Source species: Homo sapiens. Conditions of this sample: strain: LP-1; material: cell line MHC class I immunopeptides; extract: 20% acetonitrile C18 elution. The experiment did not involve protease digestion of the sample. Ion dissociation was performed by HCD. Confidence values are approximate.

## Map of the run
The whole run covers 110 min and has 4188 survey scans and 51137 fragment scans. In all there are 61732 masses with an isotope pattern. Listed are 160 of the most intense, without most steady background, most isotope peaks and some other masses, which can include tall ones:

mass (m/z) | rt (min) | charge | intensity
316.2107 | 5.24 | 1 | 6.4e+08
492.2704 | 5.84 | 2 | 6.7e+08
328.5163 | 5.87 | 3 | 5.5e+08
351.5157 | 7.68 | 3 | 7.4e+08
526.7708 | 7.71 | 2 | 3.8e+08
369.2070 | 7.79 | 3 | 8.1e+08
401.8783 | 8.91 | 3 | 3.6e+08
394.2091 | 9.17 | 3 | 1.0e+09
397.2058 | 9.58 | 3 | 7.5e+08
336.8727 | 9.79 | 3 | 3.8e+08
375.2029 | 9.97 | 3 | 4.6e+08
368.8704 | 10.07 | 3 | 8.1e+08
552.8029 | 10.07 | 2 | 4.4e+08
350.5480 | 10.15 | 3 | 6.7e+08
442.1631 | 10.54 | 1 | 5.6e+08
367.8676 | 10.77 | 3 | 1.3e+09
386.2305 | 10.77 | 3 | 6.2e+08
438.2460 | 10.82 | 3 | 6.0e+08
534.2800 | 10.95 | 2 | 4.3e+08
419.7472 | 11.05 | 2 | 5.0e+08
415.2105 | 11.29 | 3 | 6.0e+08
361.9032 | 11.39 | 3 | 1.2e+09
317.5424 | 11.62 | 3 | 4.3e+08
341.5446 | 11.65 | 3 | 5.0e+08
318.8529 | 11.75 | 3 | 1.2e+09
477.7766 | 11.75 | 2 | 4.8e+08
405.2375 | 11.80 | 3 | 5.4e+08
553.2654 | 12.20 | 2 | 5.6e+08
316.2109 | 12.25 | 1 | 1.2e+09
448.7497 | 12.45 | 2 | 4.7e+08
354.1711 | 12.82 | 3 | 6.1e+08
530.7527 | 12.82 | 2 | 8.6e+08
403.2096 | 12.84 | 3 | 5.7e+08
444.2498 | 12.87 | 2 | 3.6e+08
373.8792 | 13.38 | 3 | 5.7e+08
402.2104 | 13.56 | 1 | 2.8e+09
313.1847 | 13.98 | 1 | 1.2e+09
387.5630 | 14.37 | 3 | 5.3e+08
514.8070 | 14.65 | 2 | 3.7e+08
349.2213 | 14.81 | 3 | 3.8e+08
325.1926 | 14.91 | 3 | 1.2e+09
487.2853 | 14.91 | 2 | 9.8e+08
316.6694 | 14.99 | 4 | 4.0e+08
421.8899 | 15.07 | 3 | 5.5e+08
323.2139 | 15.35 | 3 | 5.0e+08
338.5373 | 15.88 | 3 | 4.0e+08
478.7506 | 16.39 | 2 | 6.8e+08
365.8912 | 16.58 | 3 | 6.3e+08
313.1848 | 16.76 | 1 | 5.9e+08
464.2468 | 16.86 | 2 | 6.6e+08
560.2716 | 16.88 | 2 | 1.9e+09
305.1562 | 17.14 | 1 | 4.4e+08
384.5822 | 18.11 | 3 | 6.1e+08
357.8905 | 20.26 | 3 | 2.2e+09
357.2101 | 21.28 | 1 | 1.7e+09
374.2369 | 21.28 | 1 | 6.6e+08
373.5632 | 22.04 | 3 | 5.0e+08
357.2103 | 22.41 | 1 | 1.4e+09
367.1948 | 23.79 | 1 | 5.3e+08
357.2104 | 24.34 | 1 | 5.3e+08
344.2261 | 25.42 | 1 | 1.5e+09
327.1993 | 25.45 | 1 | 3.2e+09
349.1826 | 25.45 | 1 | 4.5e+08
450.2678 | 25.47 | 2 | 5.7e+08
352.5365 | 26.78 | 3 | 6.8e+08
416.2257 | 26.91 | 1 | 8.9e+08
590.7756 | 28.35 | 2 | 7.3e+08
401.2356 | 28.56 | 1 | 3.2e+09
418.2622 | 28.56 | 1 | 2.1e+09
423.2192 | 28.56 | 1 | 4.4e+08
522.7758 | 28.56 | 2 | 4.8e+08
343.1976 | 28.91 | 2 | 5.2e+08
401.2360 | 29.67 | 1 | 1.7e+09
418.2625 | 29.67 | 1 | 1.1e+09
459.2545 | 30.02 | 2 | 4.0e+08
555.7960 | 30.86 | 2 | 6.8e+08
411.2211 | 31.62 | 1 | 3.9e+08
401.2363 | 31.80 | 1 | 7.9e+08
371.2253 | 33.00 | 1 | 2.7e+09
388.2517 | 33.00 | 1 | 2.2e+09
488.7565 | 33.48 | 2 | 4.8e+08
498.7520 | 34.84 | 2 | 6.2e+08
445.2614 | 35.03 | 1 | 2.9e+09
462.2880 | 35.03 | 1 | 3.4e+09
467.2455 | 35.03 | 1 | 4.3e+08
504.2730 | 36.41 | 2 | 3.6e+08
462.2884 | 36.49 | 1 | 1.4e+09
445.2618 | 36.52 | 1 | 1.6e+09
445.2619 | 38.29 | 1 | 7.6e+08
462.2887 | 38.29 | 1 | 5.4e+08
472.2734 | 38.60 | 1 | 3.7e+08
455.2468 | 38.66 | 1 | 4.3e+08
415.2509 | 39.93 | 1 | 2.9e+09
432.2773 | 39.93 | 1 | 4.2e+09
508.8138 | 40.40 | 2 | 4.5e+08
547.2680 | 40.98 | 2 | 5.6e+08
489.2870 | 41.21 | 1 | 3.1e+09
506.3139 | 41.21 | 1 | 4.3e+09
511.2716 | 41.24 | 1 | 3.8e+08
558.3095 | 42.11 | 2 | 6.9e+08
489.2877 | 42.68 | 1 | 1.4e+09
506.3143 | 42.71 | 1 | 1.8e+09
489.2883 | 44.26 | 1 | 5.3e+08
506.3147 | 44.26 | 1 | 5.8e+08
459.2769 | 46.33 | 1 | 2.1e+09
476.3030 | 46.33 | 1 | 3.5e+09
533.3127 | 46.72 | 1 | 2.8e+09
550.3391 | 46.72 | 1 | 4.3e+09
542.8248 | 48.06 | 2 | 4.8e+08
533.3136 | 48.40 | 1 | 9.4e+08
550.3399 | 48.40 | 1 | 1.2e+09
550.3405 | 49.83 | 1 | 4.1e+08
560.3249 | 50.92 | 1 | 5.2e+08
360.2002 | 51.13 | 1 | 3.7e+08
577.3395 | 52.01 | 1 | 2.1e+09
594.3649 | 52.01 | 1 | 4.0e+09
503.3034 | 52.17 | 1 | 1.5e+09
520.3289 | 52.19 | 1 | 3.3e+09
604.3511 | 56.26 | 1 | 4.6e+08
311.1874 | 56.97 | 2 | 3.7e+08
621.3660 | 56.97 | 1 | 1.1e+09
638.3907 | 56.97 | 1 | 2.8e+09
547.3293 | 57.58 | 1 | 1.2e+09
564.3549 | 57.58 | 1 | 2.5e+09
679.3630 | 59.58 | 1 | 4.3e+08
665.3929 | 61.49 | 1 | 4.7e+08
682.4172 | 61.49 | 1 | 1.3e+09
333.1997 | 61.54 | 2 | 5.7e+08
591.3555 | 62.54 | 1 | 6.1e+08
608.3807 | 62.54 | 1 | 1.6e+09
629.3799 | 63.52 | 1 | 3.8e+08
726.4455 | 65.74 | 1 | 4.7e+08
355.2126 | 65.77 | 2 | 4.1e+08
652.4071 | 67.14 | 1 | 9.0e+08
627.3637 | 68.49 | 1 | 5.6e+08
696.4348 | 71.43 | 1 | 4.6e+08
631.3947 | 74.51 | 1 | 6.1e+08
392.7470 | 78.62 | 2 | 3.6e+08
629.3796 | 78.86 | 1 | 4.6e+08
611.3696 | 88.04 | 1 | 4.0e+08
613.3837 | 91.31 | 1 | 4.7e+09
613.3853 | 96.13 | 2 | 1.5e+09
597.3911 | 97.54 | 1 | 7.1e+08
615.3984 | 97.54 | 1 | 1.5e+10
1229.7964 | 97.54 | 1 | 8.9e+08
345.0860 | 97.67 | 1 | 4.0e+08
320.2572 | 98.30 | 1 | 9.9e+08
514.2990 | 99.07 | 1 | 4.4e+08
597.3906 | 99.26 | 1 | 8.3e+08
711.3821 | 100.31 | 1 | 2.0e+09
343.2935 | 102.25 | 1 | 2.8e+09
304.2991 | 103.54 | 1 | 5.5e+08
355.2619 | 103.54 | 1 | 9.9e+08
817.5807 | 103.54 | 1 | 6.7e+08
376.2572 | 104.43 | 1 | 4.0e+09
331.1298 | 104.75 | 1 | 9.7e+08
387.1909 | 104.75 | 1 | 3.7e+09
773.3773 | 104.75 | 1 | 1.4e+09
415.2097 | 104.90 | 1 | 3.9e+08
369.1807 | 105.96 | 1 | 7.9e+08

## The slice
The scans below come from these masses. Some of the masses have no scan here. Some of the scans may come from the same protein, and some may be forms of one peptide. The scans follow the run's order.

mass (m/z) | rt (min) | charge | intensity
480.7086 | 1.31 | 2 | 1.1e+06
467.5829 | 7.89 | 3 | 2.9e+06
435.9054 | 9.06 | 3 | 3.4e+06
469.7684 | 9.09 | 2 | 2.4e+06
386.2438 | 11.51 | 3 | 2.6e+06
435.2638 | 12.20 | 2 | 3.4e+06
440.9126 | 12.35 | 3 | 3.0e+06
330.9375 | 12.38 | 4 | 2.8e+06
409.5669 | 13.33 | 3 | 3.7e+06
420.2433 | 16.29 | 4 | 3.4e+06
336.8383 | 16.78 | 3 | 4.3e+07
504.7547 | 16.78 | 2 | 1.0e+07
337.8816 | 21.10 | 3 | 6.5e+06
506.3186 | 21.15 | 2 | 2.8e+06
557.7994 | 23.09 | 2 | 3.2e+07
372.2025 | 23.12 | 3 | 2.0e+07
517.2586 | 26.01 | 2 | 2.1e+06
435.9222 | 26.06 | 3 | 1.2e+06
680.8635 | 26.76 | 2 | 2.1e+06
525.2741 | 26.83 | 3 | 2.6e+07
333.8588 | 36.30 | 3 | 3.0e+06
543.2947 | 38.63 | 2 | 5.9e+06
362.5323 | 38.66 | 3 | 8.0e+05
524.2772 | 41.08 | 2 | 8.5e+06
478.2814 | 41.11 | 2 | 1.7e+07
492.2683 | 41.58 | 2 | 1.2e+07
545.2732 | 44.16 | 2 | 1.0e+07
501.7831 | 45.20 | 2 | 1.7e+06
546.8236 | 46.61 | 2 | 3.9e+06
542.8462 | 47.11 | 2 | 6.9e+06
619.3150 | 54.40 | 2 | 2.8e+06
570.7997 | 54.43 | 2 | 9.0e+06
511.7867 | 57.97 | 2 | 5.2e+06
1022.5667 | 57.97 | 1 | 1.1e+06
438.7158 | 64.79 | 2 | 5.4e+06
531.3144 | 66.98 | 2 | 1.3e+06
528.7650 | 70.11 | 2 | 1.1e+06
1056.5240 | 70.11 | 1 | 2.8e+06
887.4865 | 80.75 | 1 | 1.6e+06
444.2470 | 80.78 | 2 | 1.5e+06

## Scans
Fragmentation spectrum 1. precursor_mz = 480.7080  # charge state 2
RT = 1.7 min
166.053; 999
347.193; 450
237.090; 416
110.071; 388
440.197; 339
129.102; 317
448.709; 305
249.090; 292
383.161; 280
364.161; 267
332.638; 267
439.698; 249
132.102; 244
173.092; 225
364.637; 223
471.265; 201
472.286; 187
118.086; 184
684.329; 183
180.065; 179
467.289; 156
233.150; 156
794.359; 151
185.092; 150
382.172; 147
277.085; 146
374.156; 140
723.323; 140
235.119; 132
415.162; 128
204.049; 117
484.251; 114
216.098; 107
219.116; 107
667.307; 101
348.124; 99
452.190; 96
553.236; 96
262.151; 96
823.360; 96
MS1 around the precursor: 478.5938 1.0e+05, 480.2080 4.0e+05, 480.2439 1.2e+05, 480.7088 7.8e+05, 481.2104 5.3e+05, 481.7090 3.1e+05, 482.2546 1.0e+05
Identified fragments:
m/z 110.071: imm. H
m/z 132.102: y1+
m/z 233.150: y2+
m/z 249.090: a2+
m/z 277.085: b2+
m/z 347.193: y3+
m/z 348.124: b3+
m/z 364.637: b6++
m/z 415.162: b7++
m/z 448.709: p-CH4SO++
m/z 452.190: AEHN internal
m/z 484.251: y4+
m/z 667.307: y6-NH3+
m/z 684.329: y6+
Top candidate: M[Oxidation]EAEHNTL
Reliability: very high

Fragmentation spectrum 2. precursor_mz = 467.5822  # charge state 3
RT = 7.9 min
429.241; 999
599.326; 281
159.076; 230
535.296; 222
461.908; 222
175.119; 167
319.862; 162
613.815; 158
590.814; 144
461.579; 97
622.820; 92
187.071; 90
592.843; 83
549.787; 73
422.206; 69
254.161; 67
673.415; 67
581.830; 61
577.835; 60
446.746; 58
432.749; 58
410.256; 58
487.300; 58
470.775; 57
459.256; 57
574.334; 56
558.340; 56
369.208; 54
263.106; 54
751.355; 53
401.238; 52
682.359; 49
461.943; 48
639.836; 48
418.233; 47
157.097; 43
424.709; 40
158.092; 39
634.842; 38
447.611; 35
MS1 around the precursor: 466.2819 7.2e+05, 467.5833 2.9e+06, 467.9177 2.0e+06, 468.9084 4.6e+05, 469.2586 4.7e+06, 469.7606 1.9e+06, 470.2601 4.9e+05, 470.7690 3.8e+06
Identified fragments:
m/z 158.092: y1-NH3+
m/z 159.076: a2+
m/z 175.119: y1+
m/z 187.071: b2+
m/z 401.238: y7++
m/z 422.206: b7++
m/z 429.241: y11+++
m/z 461.579: p-H2O+++
m/z 461.908: p-NH3+++
m/z 470.775: y8-NH3++
m/z 487.300: y4+
m/z 535.296: y9-NH3++
m/z 549.787: b10++
m/z 558.340: y5+
m/z 599.326: y10-NH3++
m/z 613.815: b11++
m/z 634.842: y11-NH3++
Top candidate: DAQERSRAALQR
Reliability: very high

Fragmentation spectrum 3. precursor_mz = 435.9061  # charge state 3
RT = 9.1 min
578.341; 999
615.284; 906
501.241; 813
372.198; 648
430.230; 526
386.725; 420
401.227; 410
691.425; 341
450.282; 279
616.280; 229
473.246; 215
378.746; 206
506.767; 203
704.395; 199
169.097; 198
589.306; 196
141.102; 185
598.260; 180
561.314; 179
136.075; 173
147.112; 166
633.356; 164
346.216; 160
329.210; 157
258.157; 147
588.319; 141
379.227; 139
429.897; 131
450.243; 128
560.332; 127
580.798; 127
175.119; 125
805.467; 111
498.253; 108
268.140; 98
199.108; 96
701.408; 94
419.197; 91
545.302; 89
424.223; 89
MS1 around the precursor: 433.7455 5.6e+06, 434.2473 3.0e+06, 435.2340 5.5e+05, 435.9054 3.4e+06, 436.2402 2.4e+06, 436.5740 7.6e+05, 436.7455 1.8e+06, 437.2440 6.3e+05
Identified fragments:
m/z 147.112: y1+
m/z 258.157: b2+
m/z 346.216: y5++
m/z 372.198: b3+
m/z 429.897: p-H2O+++
m/z 430.230: p-NH3+++
m/z 450.282: y3+
m/z 473.246: a4+
m/z 498.253: b8-NH3++
m/z 501.241: b4+
m/z 506.767: b8++
m/z 560.332: y4-H2O+
m/z 561.314: y4-NH3+
m/z 578.341: y4+
m/z 598.260: b5-NH3+
m/z 615.284: b5+
m/z 691.425: y5+
m/z 805.467: y6+
Top candidate: RTNENIQRFK
Reliability: very high

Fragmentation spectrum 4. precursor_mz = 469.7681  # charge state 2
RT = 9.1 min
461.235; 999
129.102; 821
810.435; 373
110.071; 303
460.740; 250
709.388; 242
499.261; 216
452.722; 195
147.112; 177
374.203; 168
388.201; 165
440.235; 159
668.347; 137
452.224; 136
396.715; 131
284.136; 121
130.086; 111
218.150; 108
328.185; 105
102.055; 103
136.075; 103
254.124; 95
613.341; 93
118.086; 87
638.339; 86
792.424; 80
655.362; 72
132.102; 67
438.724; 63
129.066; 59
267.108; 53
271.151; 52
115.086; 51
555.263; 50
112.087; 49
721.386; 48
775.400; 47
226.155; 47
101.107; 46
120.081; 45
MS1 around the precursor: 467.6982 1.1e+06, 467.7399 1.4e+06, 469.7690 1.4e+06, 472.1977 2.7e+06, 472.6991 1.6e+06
Identified fragments:
m/z 101.107: a1+
m/z 120.081: imm. F
m/z 129.102: y1-H2O+
m/z 130.086: y1-NH3+
m/z 147.112: y1+
m/z 218.150: y2+
m/z 388.201: b8-NH3++
m/z 396.715: b8++
m/z 461.235: b5+
m/z 709.388: y7+
m/z 721.386: b7+
m/z 775.400: b8-NH3+
m/z 792.424: b8+
m/z 810.435: y8+
Top candidate: KTSSGFLAK
Reliability: moderate
Alternatives: KTSEFKAK (very low)
More than one peptide fits the precursor and some of the fragments.

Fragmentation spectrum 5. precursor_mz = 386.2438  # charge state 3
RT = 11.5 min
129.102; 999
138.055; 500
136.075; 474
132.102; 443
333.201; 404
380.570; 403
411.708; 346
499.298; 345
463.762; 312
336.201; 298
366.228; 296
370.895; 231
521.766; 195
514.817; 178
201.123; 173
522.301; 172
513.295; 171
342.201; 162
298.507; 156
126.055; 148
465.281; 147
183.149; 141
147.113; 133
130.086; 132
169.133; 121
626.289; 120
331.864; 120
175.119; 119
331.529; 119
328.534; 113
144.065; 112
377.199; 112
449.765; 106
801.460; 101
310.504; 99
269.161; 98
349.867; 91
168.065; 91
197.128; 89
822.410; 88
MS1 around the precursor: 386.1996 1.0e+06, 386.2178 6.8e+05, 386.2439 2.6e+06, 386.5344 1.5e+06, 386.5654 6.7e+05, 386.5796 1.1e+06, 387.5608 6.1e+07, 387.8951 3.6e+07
Identified fragments:
m/z 132.102: y1+
m/z 136.075: imm. Y
m/z 269.161: y2+
m/z 380.570: p-NH3+++
m/z 465.281: y7++
m/z 514.817: y8++
m/z 801.460: y6+
Top candidate: KVKLKYQHL
Reliability: very high

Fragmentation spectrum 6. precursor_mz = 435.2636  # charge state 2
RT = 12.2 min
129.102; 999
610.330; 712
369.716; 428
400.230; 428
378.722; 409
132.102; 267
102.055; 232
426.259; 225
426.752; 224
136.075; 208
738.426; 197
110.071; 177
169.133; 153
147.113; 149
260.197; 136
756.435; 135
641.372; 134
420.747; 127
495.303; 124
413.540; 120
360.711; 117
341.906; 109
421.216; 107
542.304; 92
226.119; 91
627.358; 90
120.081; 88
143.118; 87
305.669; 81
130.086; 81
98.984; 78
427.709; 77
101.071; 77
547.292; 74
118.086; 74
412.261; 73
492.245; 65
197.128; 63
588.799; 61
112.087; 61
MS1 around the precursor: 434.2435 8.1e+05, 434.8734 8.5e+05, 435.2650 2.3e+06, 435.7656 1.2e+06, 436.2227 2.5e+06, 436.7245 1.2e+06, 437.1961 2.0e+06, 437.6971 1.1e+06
Identified fragments:
m/z 112.087: imm. R-NH3
m/z 132.102: y1+
m/z 169.133: a2+
m/z 197.128: b2+
m/z 260.197: y2+
m/z 305.669: b6++
m/z 360.711: b7-H2O++
m/z 369.716: b7++
m/z 426.259: p-H2O++
m/z 426.752: p-NH3++
m/z 495.303: b5+
m/z 610.330: b6+
m/z 738.426: b7+
Top candidate: PVRAADKL
Reliability: high

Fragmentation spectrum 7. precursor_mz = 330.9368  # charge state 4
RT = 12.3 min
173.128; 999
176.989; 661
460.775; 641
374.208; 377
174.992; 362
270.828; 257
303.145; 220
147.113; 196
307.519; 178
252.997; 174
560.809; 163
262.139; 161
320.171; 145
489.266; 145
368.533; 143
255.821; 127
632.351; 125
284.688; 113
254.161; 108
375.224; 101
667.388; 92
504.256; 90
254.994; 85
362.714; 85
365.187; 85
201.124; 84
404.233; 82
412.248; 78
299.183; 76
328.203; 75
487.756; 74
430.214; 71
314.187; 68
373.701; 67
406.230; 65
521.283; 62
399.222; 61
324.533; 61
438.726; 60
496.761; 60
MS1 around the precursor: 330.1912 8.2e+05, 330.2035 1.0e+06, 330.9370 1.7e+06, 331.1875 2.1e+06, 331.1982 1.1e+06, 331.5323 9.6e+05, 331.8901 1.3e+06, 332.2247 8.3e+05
Identified fragments:
m/z 147.113: y1+
m/z 173.128: a2+
m/z 201.124: b2+
m/z 262.139: y2+
m/z 374.208: y9+++
m/z 375.224: y3+
m/z 489.266: y4+
m/z 504.256: YRPS internal
m/z 560.809: y9++
Top candidate: SIYRPSKNLDK
Reliability: very high

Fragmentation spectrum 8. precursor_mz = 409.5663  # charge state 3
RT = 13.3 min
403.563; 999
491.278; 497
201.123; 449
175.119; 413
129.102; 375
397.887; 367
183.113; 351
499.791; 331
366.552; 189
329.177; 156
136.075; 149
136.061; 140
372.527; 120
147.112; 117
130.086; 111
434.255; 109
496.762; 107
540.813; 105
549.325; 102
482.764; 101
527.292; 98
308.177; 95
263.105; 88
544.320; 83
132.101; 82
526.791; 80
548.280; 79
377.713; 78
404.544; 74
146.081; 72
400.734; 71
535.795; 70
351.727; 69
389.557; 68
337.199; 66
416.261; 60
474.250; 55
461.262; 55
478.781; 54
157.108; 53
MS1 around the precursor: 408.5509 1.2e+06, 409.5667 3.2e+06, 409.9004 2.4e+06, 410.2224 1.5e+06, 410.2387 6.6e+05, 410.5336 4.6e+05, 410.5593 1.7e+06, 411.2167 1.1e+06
Identified fragments:
m/z 157.108: y1-H2O+
m/z 175.119: y1+
m/z 201.123: a2+
m/z 308.177: y4++
m/z 366.552: y8+++
m/z 377.713: y5-NH3++
m/z 403.563: p-H2O+++
m/z 434.255: y6-NH3++
m/z 461.262: y3-NH3+
m/z 491.278: y7-NH3++
m/z 499.791: y7++
m/z 526.791: b8++
m/z 527.292: b8++ 13C
m/z 540.813: y8-NH3++
m/z 549.325: y8++
Top candidate: EVNLRHFRR
Reliability: very high

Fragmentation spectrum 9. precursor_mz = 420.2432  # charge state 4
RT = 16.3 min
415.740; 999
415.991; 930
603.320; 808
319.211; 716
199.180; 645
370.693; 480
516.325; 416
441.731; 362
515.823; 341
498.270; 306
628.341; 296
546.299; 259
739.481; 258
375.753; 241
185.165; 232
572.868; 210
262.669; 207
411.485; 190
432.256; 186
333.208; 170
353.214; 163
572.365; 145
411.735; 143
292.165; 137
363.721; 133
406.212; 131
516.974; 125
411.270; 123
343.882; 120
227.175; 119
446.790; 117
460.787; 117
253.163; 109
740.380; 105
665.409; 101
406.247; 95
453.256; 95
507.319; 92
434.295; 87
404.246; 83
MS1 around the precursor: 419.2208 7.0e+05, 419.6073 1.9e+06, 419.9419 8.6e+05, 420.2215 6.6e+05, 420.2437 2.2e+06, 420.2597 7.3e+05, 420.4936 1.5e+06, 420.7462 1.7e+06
Identified fragments:
m/z 199.180: LI-CO internal
m/z 227.175: LI internal
m/z 333.208: b6-H2O++
m/z 370.693: y7++
m/z 406.212: y8++
m/z 415.740: p-H2O++++
m/z 415.991: p-NH3++++
m/z 432.256: y4+
m/z 441.731: y9++
m/z 453.256: b4-H2O+
m/z 460.787: b9-H2O++
m/z 498.270: y10++
m/z 516.974: y15+++
m/z 546.299: y5+
m/z 603.320: y6+
m/z 665.409: b6-H2O+
m/z 740.380: y7+
Top candidate: EGKRVLIAAHGNSLRG
Reliability: very high

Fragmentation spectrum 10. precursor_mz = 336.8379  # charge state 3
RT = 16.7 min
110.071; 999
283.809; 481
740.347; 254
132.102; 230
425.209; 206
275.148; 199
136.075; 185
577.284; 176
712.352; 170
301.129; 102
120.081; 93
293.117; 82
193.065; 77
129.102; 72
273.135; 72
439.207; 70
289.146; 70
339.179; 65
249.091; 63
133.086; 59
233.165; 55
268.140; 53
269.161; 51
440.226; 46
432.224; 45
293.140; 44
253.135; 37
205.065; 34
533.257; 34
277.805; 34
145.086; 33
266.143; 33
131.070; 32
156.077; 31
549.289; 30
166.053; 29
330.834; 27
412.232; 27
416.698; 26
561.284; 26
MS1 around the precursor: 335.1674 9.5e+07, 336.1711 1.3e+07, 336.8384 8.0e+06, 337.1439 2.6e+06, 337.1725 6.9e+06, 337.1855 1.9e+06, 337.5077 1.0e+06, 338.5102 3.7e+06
Identified fragments:
m/z 110.071: imm. H
m/z 132.102: y1+
m/z 136.075: imm. Y
m/z 268.140: b2+
m/z 269.161: y2+
m/z 273.135: HY-CO internal
m/z 289.146: b5++
m/z 301.129: HY internal
m/z 330.834: p-H2O+++
m/z 339.179: b3+
m/z 412.232: a4+
m/z 432.224: y3+
m/z 439.207: b7++
m/z 440.226: b4+
m/z 549.289: a5+
m/z 577.284: b5+
m/z 712.352: a6+
m/z 740.347: b6+
Top candidate: [Gln->pyro-Glu]-QRATHYHL
Reliability: very high

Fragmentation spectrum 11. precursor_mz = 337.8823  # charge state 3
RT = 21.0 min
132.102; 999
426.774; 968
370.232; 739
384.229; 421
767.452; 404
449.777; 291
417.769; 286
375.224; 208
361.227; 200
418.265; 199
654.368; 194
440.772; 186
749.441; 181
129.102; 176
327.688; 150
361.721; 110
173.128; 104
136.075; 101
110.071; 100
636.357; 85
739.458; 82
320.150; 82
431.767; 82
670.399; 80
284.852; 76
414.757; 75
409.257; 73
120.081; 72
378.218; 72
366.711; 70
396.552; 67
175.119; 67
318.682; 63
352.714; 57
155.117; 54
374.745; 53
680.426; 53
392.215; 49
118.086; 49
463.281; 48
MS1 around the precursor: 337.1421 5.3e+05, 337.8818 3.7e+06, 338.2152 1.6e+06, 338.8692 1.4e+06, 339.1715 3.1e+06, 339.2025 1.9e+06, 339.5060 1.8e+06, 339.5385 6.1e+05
Identified fragments:
m/z 132.102: y1+
m/z 175.119: b3-H2O++
m/z 375.224: b7-H2O++
m/z 384.229: b7++
m/z 431.767: b8-H2O++
m/z 440.772: b8++
m/z 449.777: y8++
m/z 654.368: PRKQGS internal
m/z 680.426: b6+
m/z 739.458: a7+
m/z 749.441: b7-H2O+
m/z 767.452: b7+
Top candidate: LPRKQGSIL
Reliability: very high

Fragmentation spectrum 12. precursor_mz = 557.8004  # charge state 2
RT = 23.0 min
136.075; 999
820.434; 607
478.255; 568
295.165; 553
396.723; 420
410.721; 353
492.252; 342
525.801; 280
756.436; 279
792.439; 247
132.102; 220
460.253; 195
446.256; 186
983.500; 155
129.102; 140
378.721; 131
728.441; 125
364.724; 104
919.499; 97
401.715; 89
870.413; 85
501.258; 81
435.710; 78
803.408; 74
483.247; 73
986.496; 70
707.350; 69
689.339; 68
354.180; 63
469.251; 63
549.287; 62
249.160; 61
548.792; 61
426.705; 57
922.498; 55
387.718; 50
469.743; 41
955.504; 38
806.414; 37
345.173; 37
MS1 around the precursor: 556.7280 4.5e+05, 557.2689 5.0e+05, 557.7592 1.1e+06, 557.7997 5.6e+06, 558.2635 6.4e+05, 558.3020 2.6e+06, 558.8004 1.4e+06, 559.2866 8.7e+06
Identified fragments:
m/z 132.102: y1+
m/z 136.075: imm. Y
m/z 295.165: y2+
m/z 345.173: b6-H2O++
m/z 354.180: b6++
m/z 401.715: b7-H2O++
m/z 410.721: b7++
m/z 483.247: b8-H2O++
m/z 492.252: b8++
m/z 525.801: p-CH4SO++
m/z 548.792: p-H2O++
m/z 549.287: p-NH3++
m/z 689.339: b6-H2O+
m/z 707.350: b6+
m/z 756.436: b7-CH4SO+
m/z 792.439: a7+
m/z 803.408: b7-NH3+
m/z 820.434: b7+
m/z 919.499: b8-CH4SO+
m/z 922.498: y8-CH4SO+
m/z 955.504: a8+
m/z 983.500: b8+
m/z 986.496: y8+
Top candidate: KM[Oxidation]RTSSIYL
Reliability: very high

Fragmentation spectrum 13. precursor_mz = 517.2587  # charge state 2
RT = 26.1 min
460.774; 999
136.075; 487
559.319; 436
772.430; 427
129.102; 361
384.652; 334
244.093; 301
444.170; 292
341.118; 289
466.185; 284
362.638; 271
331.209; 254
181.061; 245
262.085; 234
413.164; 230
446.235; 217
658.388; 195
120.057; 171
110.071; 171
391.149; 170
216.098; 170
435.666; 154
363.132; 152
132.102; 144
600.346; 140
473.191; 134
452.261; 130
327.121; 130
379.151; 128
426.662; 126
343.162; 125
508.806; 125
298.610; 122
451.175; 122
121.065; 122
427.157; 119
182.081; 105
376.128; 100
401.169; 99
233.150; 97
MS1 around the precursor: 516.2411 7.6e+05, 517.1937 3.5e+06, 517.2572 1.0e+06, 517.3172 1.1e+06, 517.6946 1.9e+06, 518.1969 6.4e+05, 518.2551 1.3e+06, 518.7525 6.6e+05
Identified fragments:
m/z 262.085: b2+
m/z 331.209: y3+
m/z 376.128: b3+
m/z 446.235: y4+
m/z 559.319: y5+
m/z 658.388: y6+
m/z 772.430: y7+
Top candidate: NM[Oxidation]NVIDVGR
Reliability: very high

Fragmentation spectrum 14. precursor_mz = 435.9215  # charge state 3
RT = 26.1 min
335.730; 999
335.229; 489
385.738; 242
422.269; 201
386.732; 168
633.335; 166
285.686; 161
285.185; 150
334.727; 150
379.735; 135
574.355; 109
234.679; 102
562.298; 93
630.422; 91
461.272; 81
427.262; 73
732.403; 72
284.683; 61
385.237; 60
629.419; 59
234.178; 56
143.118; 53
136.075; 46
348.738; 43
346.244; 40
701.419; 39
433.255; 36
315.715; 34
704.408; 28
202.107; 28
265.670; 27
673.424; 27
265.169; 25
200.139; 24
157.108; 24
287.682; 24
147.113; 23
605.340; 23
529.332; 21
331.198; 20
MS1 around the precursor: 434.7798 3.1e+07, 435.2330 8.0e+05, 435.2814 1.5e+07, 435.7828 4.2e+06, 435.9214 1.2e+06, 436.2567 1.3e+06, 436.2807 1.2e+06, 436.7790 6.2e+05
Identified fragments:
m/z 136.075: imm. Y
m/z 147.113: y1+
m/z 287.682: y5++
m/z 346.244: y3+
m/z 433.255: b3+
m/z 461.272: y4+
m/z 562.298: b4+
m/z 574.355: y5+
m/z 605.340: a5+
m/z 633.335: b5+
m/z 673.424: y6+
m/z 704.408: a6+
m/z 732.403: b6+
Top candidate: RLYEAVIDAKK
Reliability: very high

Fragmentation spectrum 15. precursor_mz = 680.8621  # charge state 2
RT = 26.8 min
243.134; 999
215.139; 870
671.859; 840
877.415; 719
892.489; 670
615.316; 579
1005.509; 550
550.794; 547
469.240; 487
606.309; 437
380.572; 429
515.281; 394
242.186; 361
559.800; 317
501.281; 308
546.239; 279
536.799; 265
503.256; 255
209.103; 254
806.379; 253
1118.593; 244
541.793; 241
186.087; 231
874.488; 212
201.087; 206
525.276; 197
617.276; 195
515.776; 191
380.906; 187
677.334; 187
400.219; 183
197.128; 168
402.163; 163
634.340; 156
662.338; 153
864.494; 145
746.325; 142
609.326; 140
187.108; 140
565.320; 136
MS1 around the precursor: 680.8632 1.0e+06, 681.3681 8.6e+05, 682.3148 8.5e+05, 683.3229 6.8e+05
Identified fragments:
m/z 201.087: AE internal
m/z 209.103: AH internal
m/z 215.139: a2+
m/z 242.186: LK internal
m/z 243.134: b2+
m/z 400.219: KAEA internal
m/z 469.240: y4+
m/z 503.256: y9++
m/z 515.281: b9++
m/z 541.793: b10-H2O++
m/z 550.794: b10++
m/z 559.800: y10++
m/z 615.316: b11++
m/z 671.859: p-H2O++
m/z 677.334: y6+
m/z 806.379: y7+
m/z 864.494: a8+
m/z 877.415: y8+
m/z 892.489: b8+
m/z 1005.509: y9+
m/z 1118.593: y10+
Top candidate: ELLKAEAHHAEL
Reliability: very high

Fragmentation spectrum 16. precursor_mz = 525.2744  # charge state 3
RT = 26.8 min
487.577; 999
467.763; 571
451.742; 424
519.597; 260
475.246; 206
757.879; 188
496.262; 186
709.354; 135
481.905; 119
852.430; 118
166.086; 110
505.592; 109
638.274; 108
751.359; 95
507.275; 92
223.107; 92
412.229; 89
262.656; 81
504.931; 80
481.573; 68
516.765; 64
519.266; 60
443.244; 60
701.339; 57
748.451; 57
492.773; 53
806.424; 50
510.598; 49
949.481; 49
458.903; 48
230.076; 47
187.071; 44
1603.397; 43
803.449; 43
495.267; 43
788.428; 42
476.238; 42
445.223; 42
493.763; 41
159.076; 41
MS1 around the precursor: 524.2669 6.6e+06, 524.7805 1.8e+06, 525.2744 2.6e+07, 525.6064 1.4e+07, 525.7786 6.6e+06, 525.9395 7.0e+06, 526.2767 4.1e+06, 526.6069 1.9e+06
Identified fragments: nothing assigned
Top candidate: unassigned

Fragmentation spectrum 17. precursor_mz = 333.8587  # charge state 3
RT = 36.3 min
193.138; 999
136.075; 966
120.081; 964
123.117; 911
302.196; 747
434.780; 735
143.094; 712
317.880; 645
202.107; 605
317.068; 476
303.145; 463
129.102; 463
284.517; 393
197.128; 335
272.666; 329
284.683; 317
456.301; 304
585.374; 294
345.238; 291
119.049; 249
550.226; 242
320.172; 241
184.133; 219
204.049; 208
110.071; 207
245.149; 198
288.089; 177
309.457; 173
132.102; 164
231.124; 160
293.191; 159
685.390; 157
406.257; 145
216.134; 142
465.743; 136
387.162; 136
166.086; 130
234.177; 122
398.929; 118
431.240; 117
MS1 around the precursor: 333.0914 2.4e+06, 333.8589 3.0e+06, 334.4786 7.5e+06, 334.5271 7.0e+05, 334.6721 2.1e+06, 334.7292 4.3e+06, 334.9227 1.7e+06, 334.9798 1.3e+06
Identified fragments:
m/z 120.081: imm. F
m/z 132.102: y1+
m/z 136.075: imm. Y
m/z 303.145: b2-NH3+
m/z 320.172: b2+
Top candidate: YRFSSKVL
Reliability: high

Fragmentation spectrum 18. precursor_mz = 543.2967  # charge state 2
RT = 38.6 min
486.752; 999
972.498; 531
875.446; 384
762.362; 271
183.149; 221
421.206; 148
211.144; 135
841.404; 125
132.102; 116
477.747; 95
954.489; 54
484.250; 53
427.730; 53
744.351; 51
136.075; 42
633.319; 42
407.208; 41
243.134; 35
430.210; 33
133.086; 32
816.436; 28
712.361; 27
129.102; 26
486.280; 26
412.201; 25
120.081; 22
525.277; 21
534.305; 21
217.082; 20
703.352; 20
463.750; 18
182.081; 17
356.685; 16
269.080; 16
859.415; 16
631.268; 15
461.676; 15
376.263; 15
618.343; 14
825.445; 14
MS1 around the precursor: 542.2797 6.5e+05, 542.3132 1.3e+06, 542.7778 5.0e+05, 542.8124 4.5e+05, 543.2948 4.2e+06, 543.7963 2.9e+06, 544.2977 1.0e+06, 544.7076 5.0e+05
Identified fragments:
m/z 132.102: y1+
m/z 183.149: a2+
m/z 211.144: b2+
m/z 217.082: ES internal
m/z 243.134: y2-H2O+
m/z 477.747: b8++
m/z 486.752: y8++
m/z 633.319: y5+
m/z 712.361: PIERES internal
m/z 744.351: y6-H2O+
m/z 762.362: y6+
m/z 825.445: b7+
m/z 875.446: y7+
m/z 954.489: b8+
m/z 972.498: y8+
Top candidate: IPIERESEL
Reliability: high

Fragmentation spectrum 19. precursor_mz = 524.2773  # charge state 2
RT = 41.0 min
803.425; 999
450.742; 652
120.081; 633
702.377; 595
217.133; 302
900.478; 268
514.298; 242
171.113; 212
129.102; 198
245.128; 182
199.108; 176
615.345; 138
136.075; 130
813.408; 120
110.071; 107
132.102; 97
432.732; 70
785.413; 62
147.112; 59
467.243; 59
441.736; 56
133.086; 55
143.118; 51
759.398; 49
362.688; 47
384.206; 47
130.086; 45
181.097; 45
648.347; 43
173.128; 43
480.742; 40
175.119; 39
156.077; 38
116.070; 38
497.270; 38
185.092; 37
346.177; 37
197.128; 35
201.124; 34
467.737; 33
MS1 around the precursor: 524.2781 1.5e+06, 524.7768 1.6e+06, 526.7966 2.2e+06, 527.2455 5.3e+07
Identified fragments:
m/z 120.081: imm. F
m/z 132.102: y1+
m/z 171.113: PT-CO internal
m/z 181.097: PT-H2O internal
m/z 199.108: PT internal
m/z 217.133: a2+
m/z 245.128: b2+
m/z 346.177: b3+
m/z 441.736: y8-H2O++
m/z 450.742: y8++
m/z 497.270: y4-NH3+
m/z 514.298: y4+
m/z 615.345: y5+
m/z 702.377: y6+
m/z 785.413: y7-H2O+
m/z 803.425: y7+
m/z 900.478: y8+
Top candidate: FPTSTPREL
Reliability: very high

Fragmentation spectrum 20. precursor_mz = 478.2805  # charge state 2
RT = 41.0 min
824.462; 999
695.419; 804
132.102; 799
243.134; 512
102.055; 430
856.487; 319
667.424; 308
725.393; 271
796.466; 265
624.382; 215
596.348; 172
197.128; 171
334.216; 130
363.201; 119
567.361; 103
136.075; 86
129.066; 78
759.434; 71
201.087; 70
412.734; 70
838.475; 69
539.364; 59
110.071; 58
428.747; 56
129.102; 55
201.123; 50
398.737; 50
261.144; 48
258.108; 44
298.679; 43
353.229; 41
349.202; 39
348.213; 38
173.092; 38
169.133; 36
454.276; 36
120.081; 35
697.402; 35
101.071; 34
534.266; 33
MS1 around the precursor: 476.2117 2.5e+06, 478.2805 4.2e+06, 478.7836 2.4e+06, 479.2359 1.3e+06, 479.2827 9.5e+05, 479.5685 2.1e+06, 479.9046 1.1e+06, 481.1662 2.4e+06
Identified fragments:
m/z 101.071: GA-CO internal
m/z 102.055: imm. E
m/z 129.066: GA internal
m/z 132.102: y1+
m/z 169.133: a2+
m/z 173.092: AE-CO internal
m/z 197.128: b2+
m/z 201.087: AE internal
m/z 243.134: y2-H2O+
m/z 258.108: GAE internal
m/z 261.144: y2+
m/z 348.213: b7++
m/z 353.229: b3+
m/z 412.734: b8++
m/z 428.747: y8++
m/z 454.276: b4+
m/z 539.364: a5+
m/z 567.361: b5+
m/z 596.348: PRTIGA internal
m/z 624.382: b6+
m/z 667.424: a7+
m/z 695.419: b7+
m/z 759.434: y7+
m/z 796.466: a8+
m/z 824.462: b8+
m/z 838.475: y8-H2O+
m/z 856.487: y8+
Top candidate: VPRTIGAEL
Reliability: very high

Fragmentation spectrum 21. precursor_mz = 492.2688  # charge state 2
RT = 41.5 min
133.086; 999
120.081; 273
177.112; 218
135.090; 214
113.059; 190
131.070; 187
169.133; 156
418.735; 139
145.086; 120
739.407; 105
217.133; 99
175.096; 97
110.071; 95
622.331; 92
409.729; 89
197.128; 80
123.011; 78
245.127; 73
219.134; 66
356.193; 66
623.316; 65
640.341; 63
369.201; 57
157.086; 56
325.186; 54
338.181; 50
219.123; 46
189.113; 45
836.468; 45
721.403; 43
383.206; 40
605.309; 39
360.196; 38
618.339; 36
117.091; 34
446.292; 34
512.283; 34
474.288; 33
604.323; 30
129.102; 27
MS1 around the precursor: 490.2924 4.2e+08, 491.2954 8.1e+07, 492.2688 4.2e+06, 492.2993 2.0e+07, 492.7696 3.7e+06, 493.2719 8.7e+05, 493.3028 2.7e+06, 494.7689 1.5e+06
Identified fragments:
m/z 110.071: imm. H
m/z 120.081: imm. F
m/z 217.133: a2+
m/z 219.134: y2+
m/z 245.127: b2+
m/z 325.186: PVQ internal
m/z 338.181: y3-H2O+
m/z 356.193: y3+
m/z 383.206: b7++
m/z 409.729: y8-H2O++
m/z 418.735: y8++
m/z 512.283: y5+
m/z 618.339: PVQGVH internal
m/z 622.331: y6-H2O+
m/z 623.316: y6-NH3+
m/z 640.341: y6+
m/z 721.403: y7-H2O+
m/z 739.407: y7+
m/z 836.468: y8+
Top candidate: FPVQGVHTV
Reliability: very high

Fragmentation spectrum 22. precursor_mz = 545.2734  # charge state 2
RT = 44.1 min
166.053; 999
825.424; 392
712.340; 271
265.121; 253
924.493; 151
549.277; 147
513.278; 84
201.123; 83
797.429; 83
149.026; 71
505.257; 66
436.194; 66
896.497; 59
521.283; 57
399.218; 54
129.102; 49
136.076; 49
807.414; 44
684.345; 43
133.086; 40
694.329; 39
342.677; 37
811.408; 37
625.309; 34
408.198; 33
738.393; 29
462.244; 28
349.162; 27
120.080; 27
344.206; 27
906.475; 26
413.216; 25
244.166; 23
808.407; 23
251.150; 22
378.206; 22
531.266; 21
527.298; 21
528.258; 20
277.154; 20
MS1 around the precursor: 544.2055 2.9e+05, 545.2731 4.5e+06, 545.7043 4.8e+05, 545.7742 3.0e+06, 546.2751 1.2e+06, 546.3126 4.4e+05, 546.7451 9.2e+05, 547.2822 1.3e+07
Identified fragments:
m/z 120.080: imm. F
m/z 136.076: imm. Y
m/z 166.053: y1+
m/z 201.123: y2-CH4SO+
m/z 265.121: y2+
m/z 277.154: YL internal
m/z 378.206: y3+
m/z 413.216: b7++
m/z 462.244: b4+
m/z 521.283: a5+
m/z 531.266: b5-H2O+
m/z 549.277: b5+
m/z 684.345: a6+
m/z 694.329: b6-H2O+
m/z 712.340: b6+
m/z 797.429: a7+
m/z 807.414: b7-H2O+
m/z 825.424: b7+
m/z 896.497: a8+
m/z 906.475: b8-H2O+
m/z 924.493: b8+
Top candidate: FARSSYLVM[Oxidation]
Reliability: low
Alternatives: SPNHLYLVM[Oxidation] (very low)
More than one peptide fits the precursor and some of the fragments.

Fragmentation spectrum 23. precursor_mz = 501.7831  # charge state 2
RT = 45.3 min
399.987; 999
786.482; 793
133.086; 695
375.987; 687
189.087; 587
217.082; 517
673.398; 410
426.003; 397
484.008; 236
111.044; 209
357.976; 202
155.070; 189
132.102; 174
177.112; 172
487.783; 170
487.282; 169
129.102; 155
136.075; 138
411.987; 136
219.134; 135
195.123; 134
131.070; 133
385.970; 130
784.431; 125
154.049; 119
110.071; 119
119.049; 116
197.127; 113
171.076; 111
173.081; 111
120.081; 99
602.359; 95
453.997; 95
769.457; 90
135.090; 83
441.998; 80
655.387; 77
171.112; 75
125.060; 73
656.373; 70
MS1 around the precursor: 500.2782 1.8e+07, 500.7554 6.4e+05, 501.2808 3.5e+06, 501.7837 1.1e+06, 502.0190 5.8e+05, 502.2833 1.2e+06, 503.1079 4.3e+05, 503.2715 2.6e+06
Identified fragments:
m/z 132.102: y1+
m/z 189.087: a2+
m/z 217.082: b2+
m/z 219.134: y2+
m/z 602.359: y5+
m/z 655.387: y6-H2O+
m/z 656.373: y6-NH3+
m/z 673.398: y6+
m/z 769.457: y7-NH3+
m/z 784.431: b7+
m/z 786.482: y7+
Top candidate: SELARINSL
Reliability: very high

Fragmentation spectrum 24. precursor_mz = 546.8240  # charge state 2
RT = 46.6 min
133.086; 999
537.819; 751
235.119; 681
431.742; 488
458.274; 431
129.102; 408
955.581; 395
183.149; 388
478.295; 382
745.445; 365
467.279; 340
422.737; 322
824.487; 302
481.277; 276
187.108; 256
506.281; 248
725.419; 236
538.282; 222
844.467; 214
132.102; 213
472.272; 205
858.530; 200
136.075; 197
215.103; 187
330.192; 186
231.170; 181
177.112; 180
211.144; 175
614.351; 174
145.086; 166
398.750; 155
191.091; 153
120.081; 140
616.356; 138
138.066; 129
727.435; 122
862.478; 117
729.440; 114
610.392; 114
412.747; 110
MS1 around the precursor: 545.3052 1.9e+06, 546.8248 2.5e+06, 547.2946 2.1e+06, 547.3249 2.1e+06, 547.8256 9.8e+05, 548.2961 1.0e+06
Identified fragments:
m/z 132.102: y1+
m/z 183.149: PI-CO internal
m/z 187.108: DV-CO internal
m/z 211.144: PI internal
m/z 215.103: DV internal
m/z 231.170: y2+
m/z 235.119: b2+
m/z 330.192: b3-H2O+
m/z 422.737: b8-H2O++
m/z 431.742: b8++
m/z 472.272: b9-H2O++
m/z 478.295: y9++
m/z 481.277: b9++
m/z 537.819: p-H2O++
m/z 610.392: PISAKL internal
m/z 616.356: b6-H2O+
m/z 727.435: y7-H2O+
m/z 729.440: b7-H2O+
m/z 745.445: y7+
m/z 844.467: b8-H2O+
m/z 858.530: y8+
m/z 862.478: b8+
m/z 955.581: y9+
Top candidate: HPISAKLDVL
Reliability: very high

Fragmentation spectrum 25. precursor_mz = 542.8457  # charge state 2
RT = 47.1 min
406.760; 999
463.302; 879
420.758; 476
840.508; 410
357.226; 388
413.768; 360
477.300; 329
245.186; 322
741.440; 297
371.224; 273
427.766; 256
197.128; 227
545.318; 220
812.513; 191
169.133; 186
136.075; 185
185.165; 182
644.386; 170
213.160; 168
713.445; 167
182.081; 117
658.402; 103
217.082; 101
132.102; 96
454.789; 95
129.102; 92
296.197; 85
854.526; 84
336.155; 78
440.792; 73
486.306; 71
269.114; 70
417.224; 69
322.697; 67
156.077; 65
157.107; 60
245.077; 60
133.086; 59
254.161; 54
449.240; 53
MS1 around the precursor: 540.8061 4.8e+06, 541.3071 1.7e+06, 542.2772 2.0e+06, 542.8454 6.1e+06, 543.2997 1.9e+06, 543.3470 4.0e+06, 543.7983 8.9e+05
Identified fragments:
m/z 132.102: y1+
m/z 136.075: imm. Y
m/z 245.186: y2+
m/z 254.161: b2+
m/z 296.197: PVV internal
m/z 371.224: b6++
m/z 417.224: b3+
m/z 420.758: b7++
m/z 477.300: b8++
m/z 545.318: b4+
m/z 713.445: a6+
m/z 741.440: b6+
m/z 812.513: a7+
m/z 840.508: b7+
Top candidate: RPYKPVVLL
Reliability: very high

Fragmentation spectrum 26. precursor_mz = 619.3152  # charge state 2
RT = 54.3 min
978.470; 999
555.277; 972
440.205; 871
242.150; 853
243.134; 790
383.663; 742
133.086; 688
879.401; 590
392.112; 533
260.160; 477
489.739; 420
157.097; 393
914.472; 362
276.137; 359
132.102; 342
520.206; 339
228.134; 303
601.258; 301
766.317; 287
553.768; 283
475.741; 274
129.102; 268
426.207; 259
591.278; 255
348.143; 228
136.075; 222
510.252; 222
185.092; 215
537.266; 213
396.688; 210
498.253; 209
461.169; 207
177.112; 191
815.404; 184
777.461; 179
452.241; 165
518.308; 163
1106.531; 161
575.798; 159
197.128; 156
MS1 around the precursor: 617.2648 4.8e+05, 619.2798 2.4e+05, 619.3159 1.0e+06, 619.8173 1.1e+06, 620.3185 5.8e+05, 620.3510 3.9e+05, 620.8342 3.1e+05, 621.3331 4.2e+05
Identified fragments:
m/z 132.102: y1+
m/z 157.097: a2+
m/z 185.092: b2+
m/z 228.134: VQ internal
m/z 242.150: y2-H2O+
m/z 243.134: y2-NH3+
m/z 260.160: y2+
m/z 348.143: b6++
m/z 383.663: b7++
m/z 440.205: b8++
m/z 461.169: b4+
m/z 489.739: b9++
m/z 518.308: PHALV internal
m/z 553.768: b10++
m/z 575.798: y10++
m/z 766.317: b7+
m/z 777.461: y7+
m/z 815.404: b8-CH4SO+
m/z 879.401: b8+
m/z 914.472: b9-CH4SO+
m/z 978.470: b9+
m/z 1106.531: b10+
Top candidate: SPM[Oxidation]EPHALVQL
Reliability: very high

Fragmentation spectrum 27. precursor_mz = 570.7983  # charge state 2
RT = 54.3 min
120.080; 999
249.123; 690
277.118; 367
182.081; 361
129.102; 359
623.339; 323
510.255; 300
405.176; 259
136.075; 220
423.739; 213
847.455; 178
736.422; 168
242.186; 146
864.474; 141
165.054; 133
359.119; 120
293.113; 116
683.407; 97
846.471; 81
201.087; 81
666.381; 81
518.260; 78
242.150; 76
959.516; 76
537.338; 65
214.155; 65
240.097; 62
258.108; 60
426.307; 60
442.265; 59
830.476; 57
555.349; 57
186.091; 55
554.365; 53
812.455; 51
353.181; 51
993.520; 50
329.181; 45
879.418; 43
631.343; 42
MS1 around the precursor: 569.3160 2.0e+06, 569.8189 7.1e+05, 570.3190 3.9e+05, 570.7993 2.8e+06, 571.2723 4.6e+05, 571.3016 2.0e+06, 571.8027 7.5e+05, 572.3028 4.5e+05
Identified fragments:
m/z 120.080: imm. F
m/z 136.075: imm. Y
m/z 182.081: y1+
m/z 201.087: AE internal
m/z 214.155: QI-CO internal
m/z 240.097: EQ-H2O internal
m/z 242.150: QI internal
m/z 242.186: LK internal
m/z 249.123: a2+
m/z 258.108: EQ internal
m/z 277.118: b2+
m/z 293.113: y2-H2O+
m/z 329.181: KAE internal
m/z 405.176: b3+
m/z 423.739: y7-H2O++
m/z 426.307: ILKA internal
m/z 442.265: LKAE internal
m/z 510.255: y4+
m/z 518.260: b4+
m/z 623.339: y5+
m/z 631.343: b5+
m/z 736.422: y6+
m/z 830.476: b7+
m/z 846.471: y7-H2O+
m/z 847.455: y7-NH3+
m/z 864.474: y7+
m/z 959.516: b8+
m/z 993.520: y8+
Top candidate: FEQILKAEY
Reliability: very high

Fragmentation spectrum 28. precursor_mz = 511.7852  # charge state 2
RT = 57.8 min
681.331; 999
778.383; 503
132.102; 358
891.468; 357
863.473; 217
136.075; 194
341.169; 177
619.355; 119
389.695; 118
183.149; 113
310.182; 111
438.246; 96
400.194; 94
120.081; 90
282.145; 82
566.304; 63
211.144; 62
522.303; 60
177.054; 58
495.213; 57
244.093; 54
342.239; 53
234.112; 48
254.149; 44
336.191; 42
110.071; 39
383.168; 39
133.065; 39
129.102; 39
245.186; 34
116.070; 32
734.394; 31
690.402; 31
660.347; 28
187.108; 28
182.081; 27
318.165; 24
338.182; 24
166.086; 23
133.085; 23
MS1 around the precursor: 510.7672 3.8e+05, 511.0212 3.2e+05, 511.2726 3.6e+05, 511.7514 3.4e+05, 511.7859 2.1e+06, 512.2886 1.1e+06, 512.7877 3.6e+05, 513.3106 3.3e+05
Identified fragments:
m/z 132.102: y1+
m/z 183.149: PL-CO internal
m/z 211.144: PL internal
m/z 244.093: QD internal
m/z 245.186: y2+
m/z 254.149: a3+
m/z 282.145: b3+
m/z 341.169: b6++
m/z 342.239: y3+
m/z 389.695: b7++
m/z 400.194: RQD internal
m/z 438.246: b4+
m/z 566.304: b5+
m/z 681.331: b6+
m/z 778.383: b7+
m/z 863.473: a8+
m/z 891.468: b8+
Top candidate: [Gln->pyro-Glu]-QAVRQDPLL
Reliability: very high

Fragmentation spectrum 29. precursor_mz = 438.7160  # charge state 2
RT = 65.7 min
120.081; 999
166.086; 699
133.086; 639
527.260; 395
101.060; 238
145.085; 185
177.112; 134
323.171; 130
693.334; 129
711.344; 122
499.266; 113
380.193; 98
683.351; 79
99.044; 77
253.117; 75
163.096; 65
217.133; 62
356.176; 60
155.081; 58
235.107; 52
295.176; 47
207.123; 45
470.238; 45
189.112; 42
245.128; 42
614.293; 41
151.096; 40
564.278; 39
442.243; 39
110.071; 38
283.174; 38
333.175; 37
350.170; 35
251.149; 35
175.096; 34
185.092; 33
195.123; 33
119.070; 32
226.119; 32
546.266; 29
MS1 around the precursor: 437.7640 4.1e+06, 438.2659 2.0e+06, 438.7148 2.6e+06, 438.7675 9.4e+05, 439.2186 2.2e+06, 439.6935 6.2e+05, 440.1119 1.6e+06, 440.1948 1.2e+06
Identified fragments:
m/z 120.081: imm. F
m/z 155.081: PG internal
m/z 166.086: y1+
m/z 185.092: PS internal
m/z 217.133: a2+
m/z 226.119: GPA internal
m/z 235.107: y2-H2O+
m/z 245.128: b2+
m/z 253.117: y2+
m/z 323.171: PGPA internal
m/z 350.170: y3+
m/z 380.193: PGPAG internal
m/z 442.243: a5+
m/z 470.238: b5+
m/z 499.266: a6+
m/z 527.260: b6+
m/z 614.293: y7-H2O+
m/z 683.351: a8+
m/z 693.334: b8-H2O+
m/z 711.344: b8+
Top candidate: FPGPAGPSF
Reliability: very high

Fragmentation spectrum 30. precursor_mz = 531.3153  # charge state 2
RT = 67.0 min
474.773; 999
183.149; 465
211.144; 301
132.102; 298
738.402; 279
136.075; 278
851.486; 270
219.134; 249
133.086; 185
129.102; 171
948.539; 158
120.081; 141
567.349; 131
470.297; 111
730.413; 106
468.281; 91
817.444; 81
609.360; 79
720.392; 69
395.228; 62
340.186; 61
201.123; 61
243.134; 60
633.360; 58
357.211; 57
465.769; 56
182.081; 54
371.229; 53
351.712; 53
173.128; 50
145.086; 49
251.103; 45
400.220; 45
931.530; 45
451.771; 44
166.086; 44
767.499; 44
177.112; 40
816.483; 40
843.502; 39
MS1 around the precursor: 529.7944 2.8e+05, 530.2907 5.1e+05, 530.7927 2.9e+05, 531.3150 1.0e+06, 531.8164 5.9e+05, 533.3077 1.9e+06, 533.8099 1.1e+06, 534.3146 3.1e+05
Identified fragments:
m/z 132.102: y1+
m/z 136.075: imm. Y
m/z 183.149: a2+
m/z 201.123: y2-H2O+
m/z 211.144: b2+
m/z 219.134: y2+
m/z 243.134: LE internal
m/z 251.103: YS internal
m/z 340.186: PLE internal
m/z 357.211: EKV internal
m/z 371.229: LEK internal
m/z 465.769: b8++
m/z 468.281: PLEK internal
m/z 470.297: LEKV internal
m/z 474.773: y8++
m/z 567.349: PLEKV internal
m/z 609.360: y5+
m/z 720.392: y6-H2O+
m/z 730.413: PLEKVY internal
m/z 738.402: y6+
m/z 843.502: b7+
m/z 851.486: y7+
m/z 948.539: y8+
Top candidate: LPLEKVYSL
Reliability: very high

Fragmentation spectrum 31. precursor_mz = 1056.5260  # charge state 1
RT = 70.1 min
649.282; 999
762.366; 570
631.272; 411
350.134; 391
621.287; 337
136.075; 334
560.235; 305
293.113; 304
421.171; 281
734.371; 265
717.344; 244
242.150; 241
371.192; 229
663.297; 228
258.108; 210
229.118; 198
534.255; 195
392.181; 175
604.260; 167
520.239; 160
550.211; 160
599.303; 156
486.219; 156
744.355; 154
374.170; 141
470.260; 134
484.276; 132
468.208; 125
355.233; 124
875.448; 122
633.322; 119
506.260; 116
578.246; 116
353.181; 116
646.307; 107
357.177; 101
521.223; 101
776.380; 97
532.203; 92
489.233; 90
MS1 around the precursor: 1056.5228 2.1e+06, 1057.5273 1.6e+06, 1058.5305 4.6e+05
Identified fragments:
m/z 136.075: imm. Y
m/z 229.118: b2+
m/z 242.150: GAL internal
m/z 258.108: EGA internal
m/z 293.113: YE internal
m/z 350.134: YEG internal
m/z 355.233: GALL internal
m/z 371.192: EGAL internal
m/z 392.181: b3+
m/z 421.171: YEGA internal
m/z 521.223: b4+
m/z 560.235: b5-H2O+
m/z 578.246: b5+
m/z 621.287: a6+
m/z 631.272: b6-H2O+
m/z 649.282: b6+
m/z 734.371: a7+
m/z 744.355: b7-H2O+
m/z 762.366: b7+
m/z 875.448: b8+
Top candidate: EVYEGALLY
Reliability: very high

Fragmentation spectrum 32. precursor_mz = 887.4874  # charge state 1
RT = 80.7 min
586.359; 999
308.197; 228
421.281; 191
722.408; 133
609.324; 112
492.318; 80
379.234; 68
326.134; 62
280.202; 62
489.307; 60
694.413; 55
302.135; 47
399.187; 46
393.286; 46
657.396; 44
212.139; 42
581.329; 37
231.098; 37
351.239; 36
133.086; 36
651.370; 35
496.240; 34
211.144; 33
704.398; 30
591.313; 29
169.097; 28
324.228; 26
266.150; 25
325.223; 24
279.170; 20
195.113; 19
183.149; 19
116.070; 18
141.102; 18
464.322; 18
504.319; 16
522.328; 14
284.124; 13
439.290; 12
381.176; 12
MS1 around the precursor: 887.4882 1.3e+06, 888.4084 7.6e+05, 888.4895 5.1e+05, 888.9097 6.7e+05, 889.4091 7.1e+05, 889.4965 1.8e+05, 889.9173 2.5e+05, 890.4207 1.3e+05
Identified fragments:
m/z 141.102: AP-CO internal
m/z 169.097: AP internal
m/z 183.149: PI-CO internal
m/z 195.113: PP internal
m/z 211.144: PI internal
m/z 231.098: b2+
m/z 266.150: APP internal
m/z 279.170: y2+
m/z 302.135: b3+
m/z 308.197: PPI internal
m/z 324.228: PII internal
m/z 379.234: APPI internal
m/z 381.176: b4-H2O+
m/z 399.187: b4+
m/z 421.281: PPII internal
m/z 489.307: y4+
m/z 496.240: b5+
m/z 581.329: a6+
m/z 586.359: y5+
m/z 591.313: b6-H2O+
m/z 609.324: b6+
m/z 657.396: y6+
m/z 694.413: a7+
m/z 704.398: b7-H2O+
m/z 722.408: b7+
Top candidate: TEAPPIIF
Reliability: very high

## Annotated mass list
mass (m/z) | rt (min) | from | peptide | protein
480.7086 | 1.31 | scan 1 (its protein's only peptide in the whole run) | M[Oxidation]EAEHNTL | GOLGB1 (rests on one peptide)
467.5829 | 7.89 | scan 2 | DAQERSRAALQR | ARIH1
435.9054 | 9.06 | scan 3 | RTNENIQRFK | RASA1
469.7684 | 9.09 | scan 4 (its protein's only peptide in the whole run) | KTSSGFLAK (uncertain) | ZFYVE16, if the peptide is right (rests on one peptide)
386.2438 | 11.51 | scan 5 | KVKLKYQHL | ARIH1
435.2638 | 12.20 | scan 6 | PVRAADKL | SNW1
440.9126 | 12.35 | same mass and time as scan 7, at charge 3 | SIYRPSKNLDK | SNW1
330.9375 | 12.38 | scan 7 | SIYRPSKNLDK | SNW1
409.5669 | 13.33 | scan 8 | EVNLRHFRR | DMXL1
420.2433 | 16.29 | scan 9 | EGKRVLIAAHGNSLRG | PGAM1
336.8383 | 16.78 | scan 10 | [Gln->pyro-Glu]-QRATHYHL | RNF213
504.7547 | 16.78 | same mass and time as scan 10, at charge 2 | [Gln->pyro-Glu]-QRATHYHL | RNF213
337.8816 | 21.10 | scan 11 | LPRKQGSIL | DHX36
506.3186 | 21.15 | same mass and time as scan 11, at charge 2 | LPRKQGSIL | DHX36
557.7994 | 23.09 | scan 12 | KM[Oxidation]RTSSIYL | DHX36
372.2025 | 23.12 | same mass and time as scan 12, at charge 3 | KM[Oxidation]RTSSIYL | DHX36
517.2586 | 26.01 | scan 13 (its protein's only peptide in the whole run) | NM[Oxidation]NVIDVGR | ZNF12 (rests on one peptide)
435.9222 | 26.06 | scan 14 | RLYEAVIDAKK | DMXL1
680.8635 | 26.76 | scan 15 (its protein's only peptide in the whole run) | ELLKAEAHHAEL | SDF2 (rests on one peptide)
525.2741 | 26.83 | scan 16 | unassigned | -
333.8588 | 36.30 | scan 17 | YRFSSKVL | CUL1
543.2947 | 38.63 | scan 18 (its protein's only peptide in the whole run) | IPIERESEL | VPS13D (rests on one peptide)
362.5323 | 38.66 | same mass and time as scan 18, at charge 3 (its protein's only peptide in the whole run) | IPIERESEL | VPS13D (rests on one peptide)
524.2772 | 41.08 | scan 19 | FPTSTPREL | JMJD6
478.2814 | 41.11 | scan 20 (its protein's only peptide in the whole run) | VPRTIGAEL | NCKIPSD (rests on one peptide)
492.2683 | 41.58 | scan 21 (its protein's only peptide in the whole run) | FPVQGVHTV | ARID2 (rests on one peptide)
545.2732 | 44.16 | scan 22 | FARSSYLVM[Oxidation] (uncertain) | -
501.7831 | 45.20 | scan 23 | SELARINSL | DMXL1 (or a close relative)
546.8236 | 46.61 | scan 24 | HPISAKLDVL | DST
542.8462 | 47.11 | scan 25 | RPYKPVVLL | JMJD6
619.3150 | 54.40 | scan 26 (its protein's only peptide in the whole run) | SPM[Oxidation]EPHALVQL | ST14 (rests on one peptide)
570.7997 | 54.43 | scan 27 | FEQILKAEY | CAMK1D (or a close relative)
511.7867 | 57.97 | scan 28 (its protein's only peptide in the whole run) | [Gln->pyro-Glu]-QAVRQDPLL | SNX17 (rests on one peptide)
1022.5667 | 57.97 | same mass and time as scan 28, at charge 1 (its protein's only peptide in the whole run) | [Gln->pyro-Glu]-QAVRQDPLL | SNX17 (rests on one peptide)
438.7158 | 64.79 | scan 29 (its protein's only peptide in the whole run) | FPGPAGPSF | DNASE2 (rests on one peptide)
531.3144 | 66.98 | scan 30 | LPLEKVYSL | KLHL22
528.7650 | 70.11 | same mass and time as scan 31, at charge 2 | EVYEGALLY | KLHL22
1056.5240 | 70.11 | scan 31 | EVYEGALLY | KLHL22
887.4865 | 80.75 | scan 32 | TEAPPIIF | COX7A2L
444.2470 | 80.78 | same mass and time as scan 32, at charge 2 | TEAPPIIF | COX7A2L

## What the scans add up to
- Scans 2 and 5: 2 peptides of E3 ubiquitin-protein ligase ARIH1 (ARIH1, Q9Y4X5). These scans cover residues 253-261 and 402-413 of its 557 residues.
- Scans 6 and 7: 2 peptides of SNW domain-containing protein 1 (SNW1, Q13573). These scans cover residues 164-171 and 446-456 of its 536 residues.
- Scans 8, 14 and 23: 3 peptides of DmX-like protein 1 (DMXL1, Q9Y485). These scans cover residues 311-319, 723-731 and 771-781 of its 3027 residues. 1 of the peptides could also come from a close relative.
- Scans 11 and 12: 2 peptides of ATP-dependent DNA/RNA helicase DHX36 (DHX36, Q9H2U1). These scans cover residues 300-308 and 891-899 of its 1008 residues.
- Scans 19 and 25: 2 peptides of Bifunctional arginine demethylase and lysyl-hydroxylase JMJD6 (JMJD6, Q6NYC1). These scans cover residues 65-73 and 209-217 of its 403 residues.
- Scans 30 and 31: 2 peptides of Kelch-like protein 22 (KLHL22, Q53GT1). These scans cover residues 191-199 and 212-220 of its 634 residues.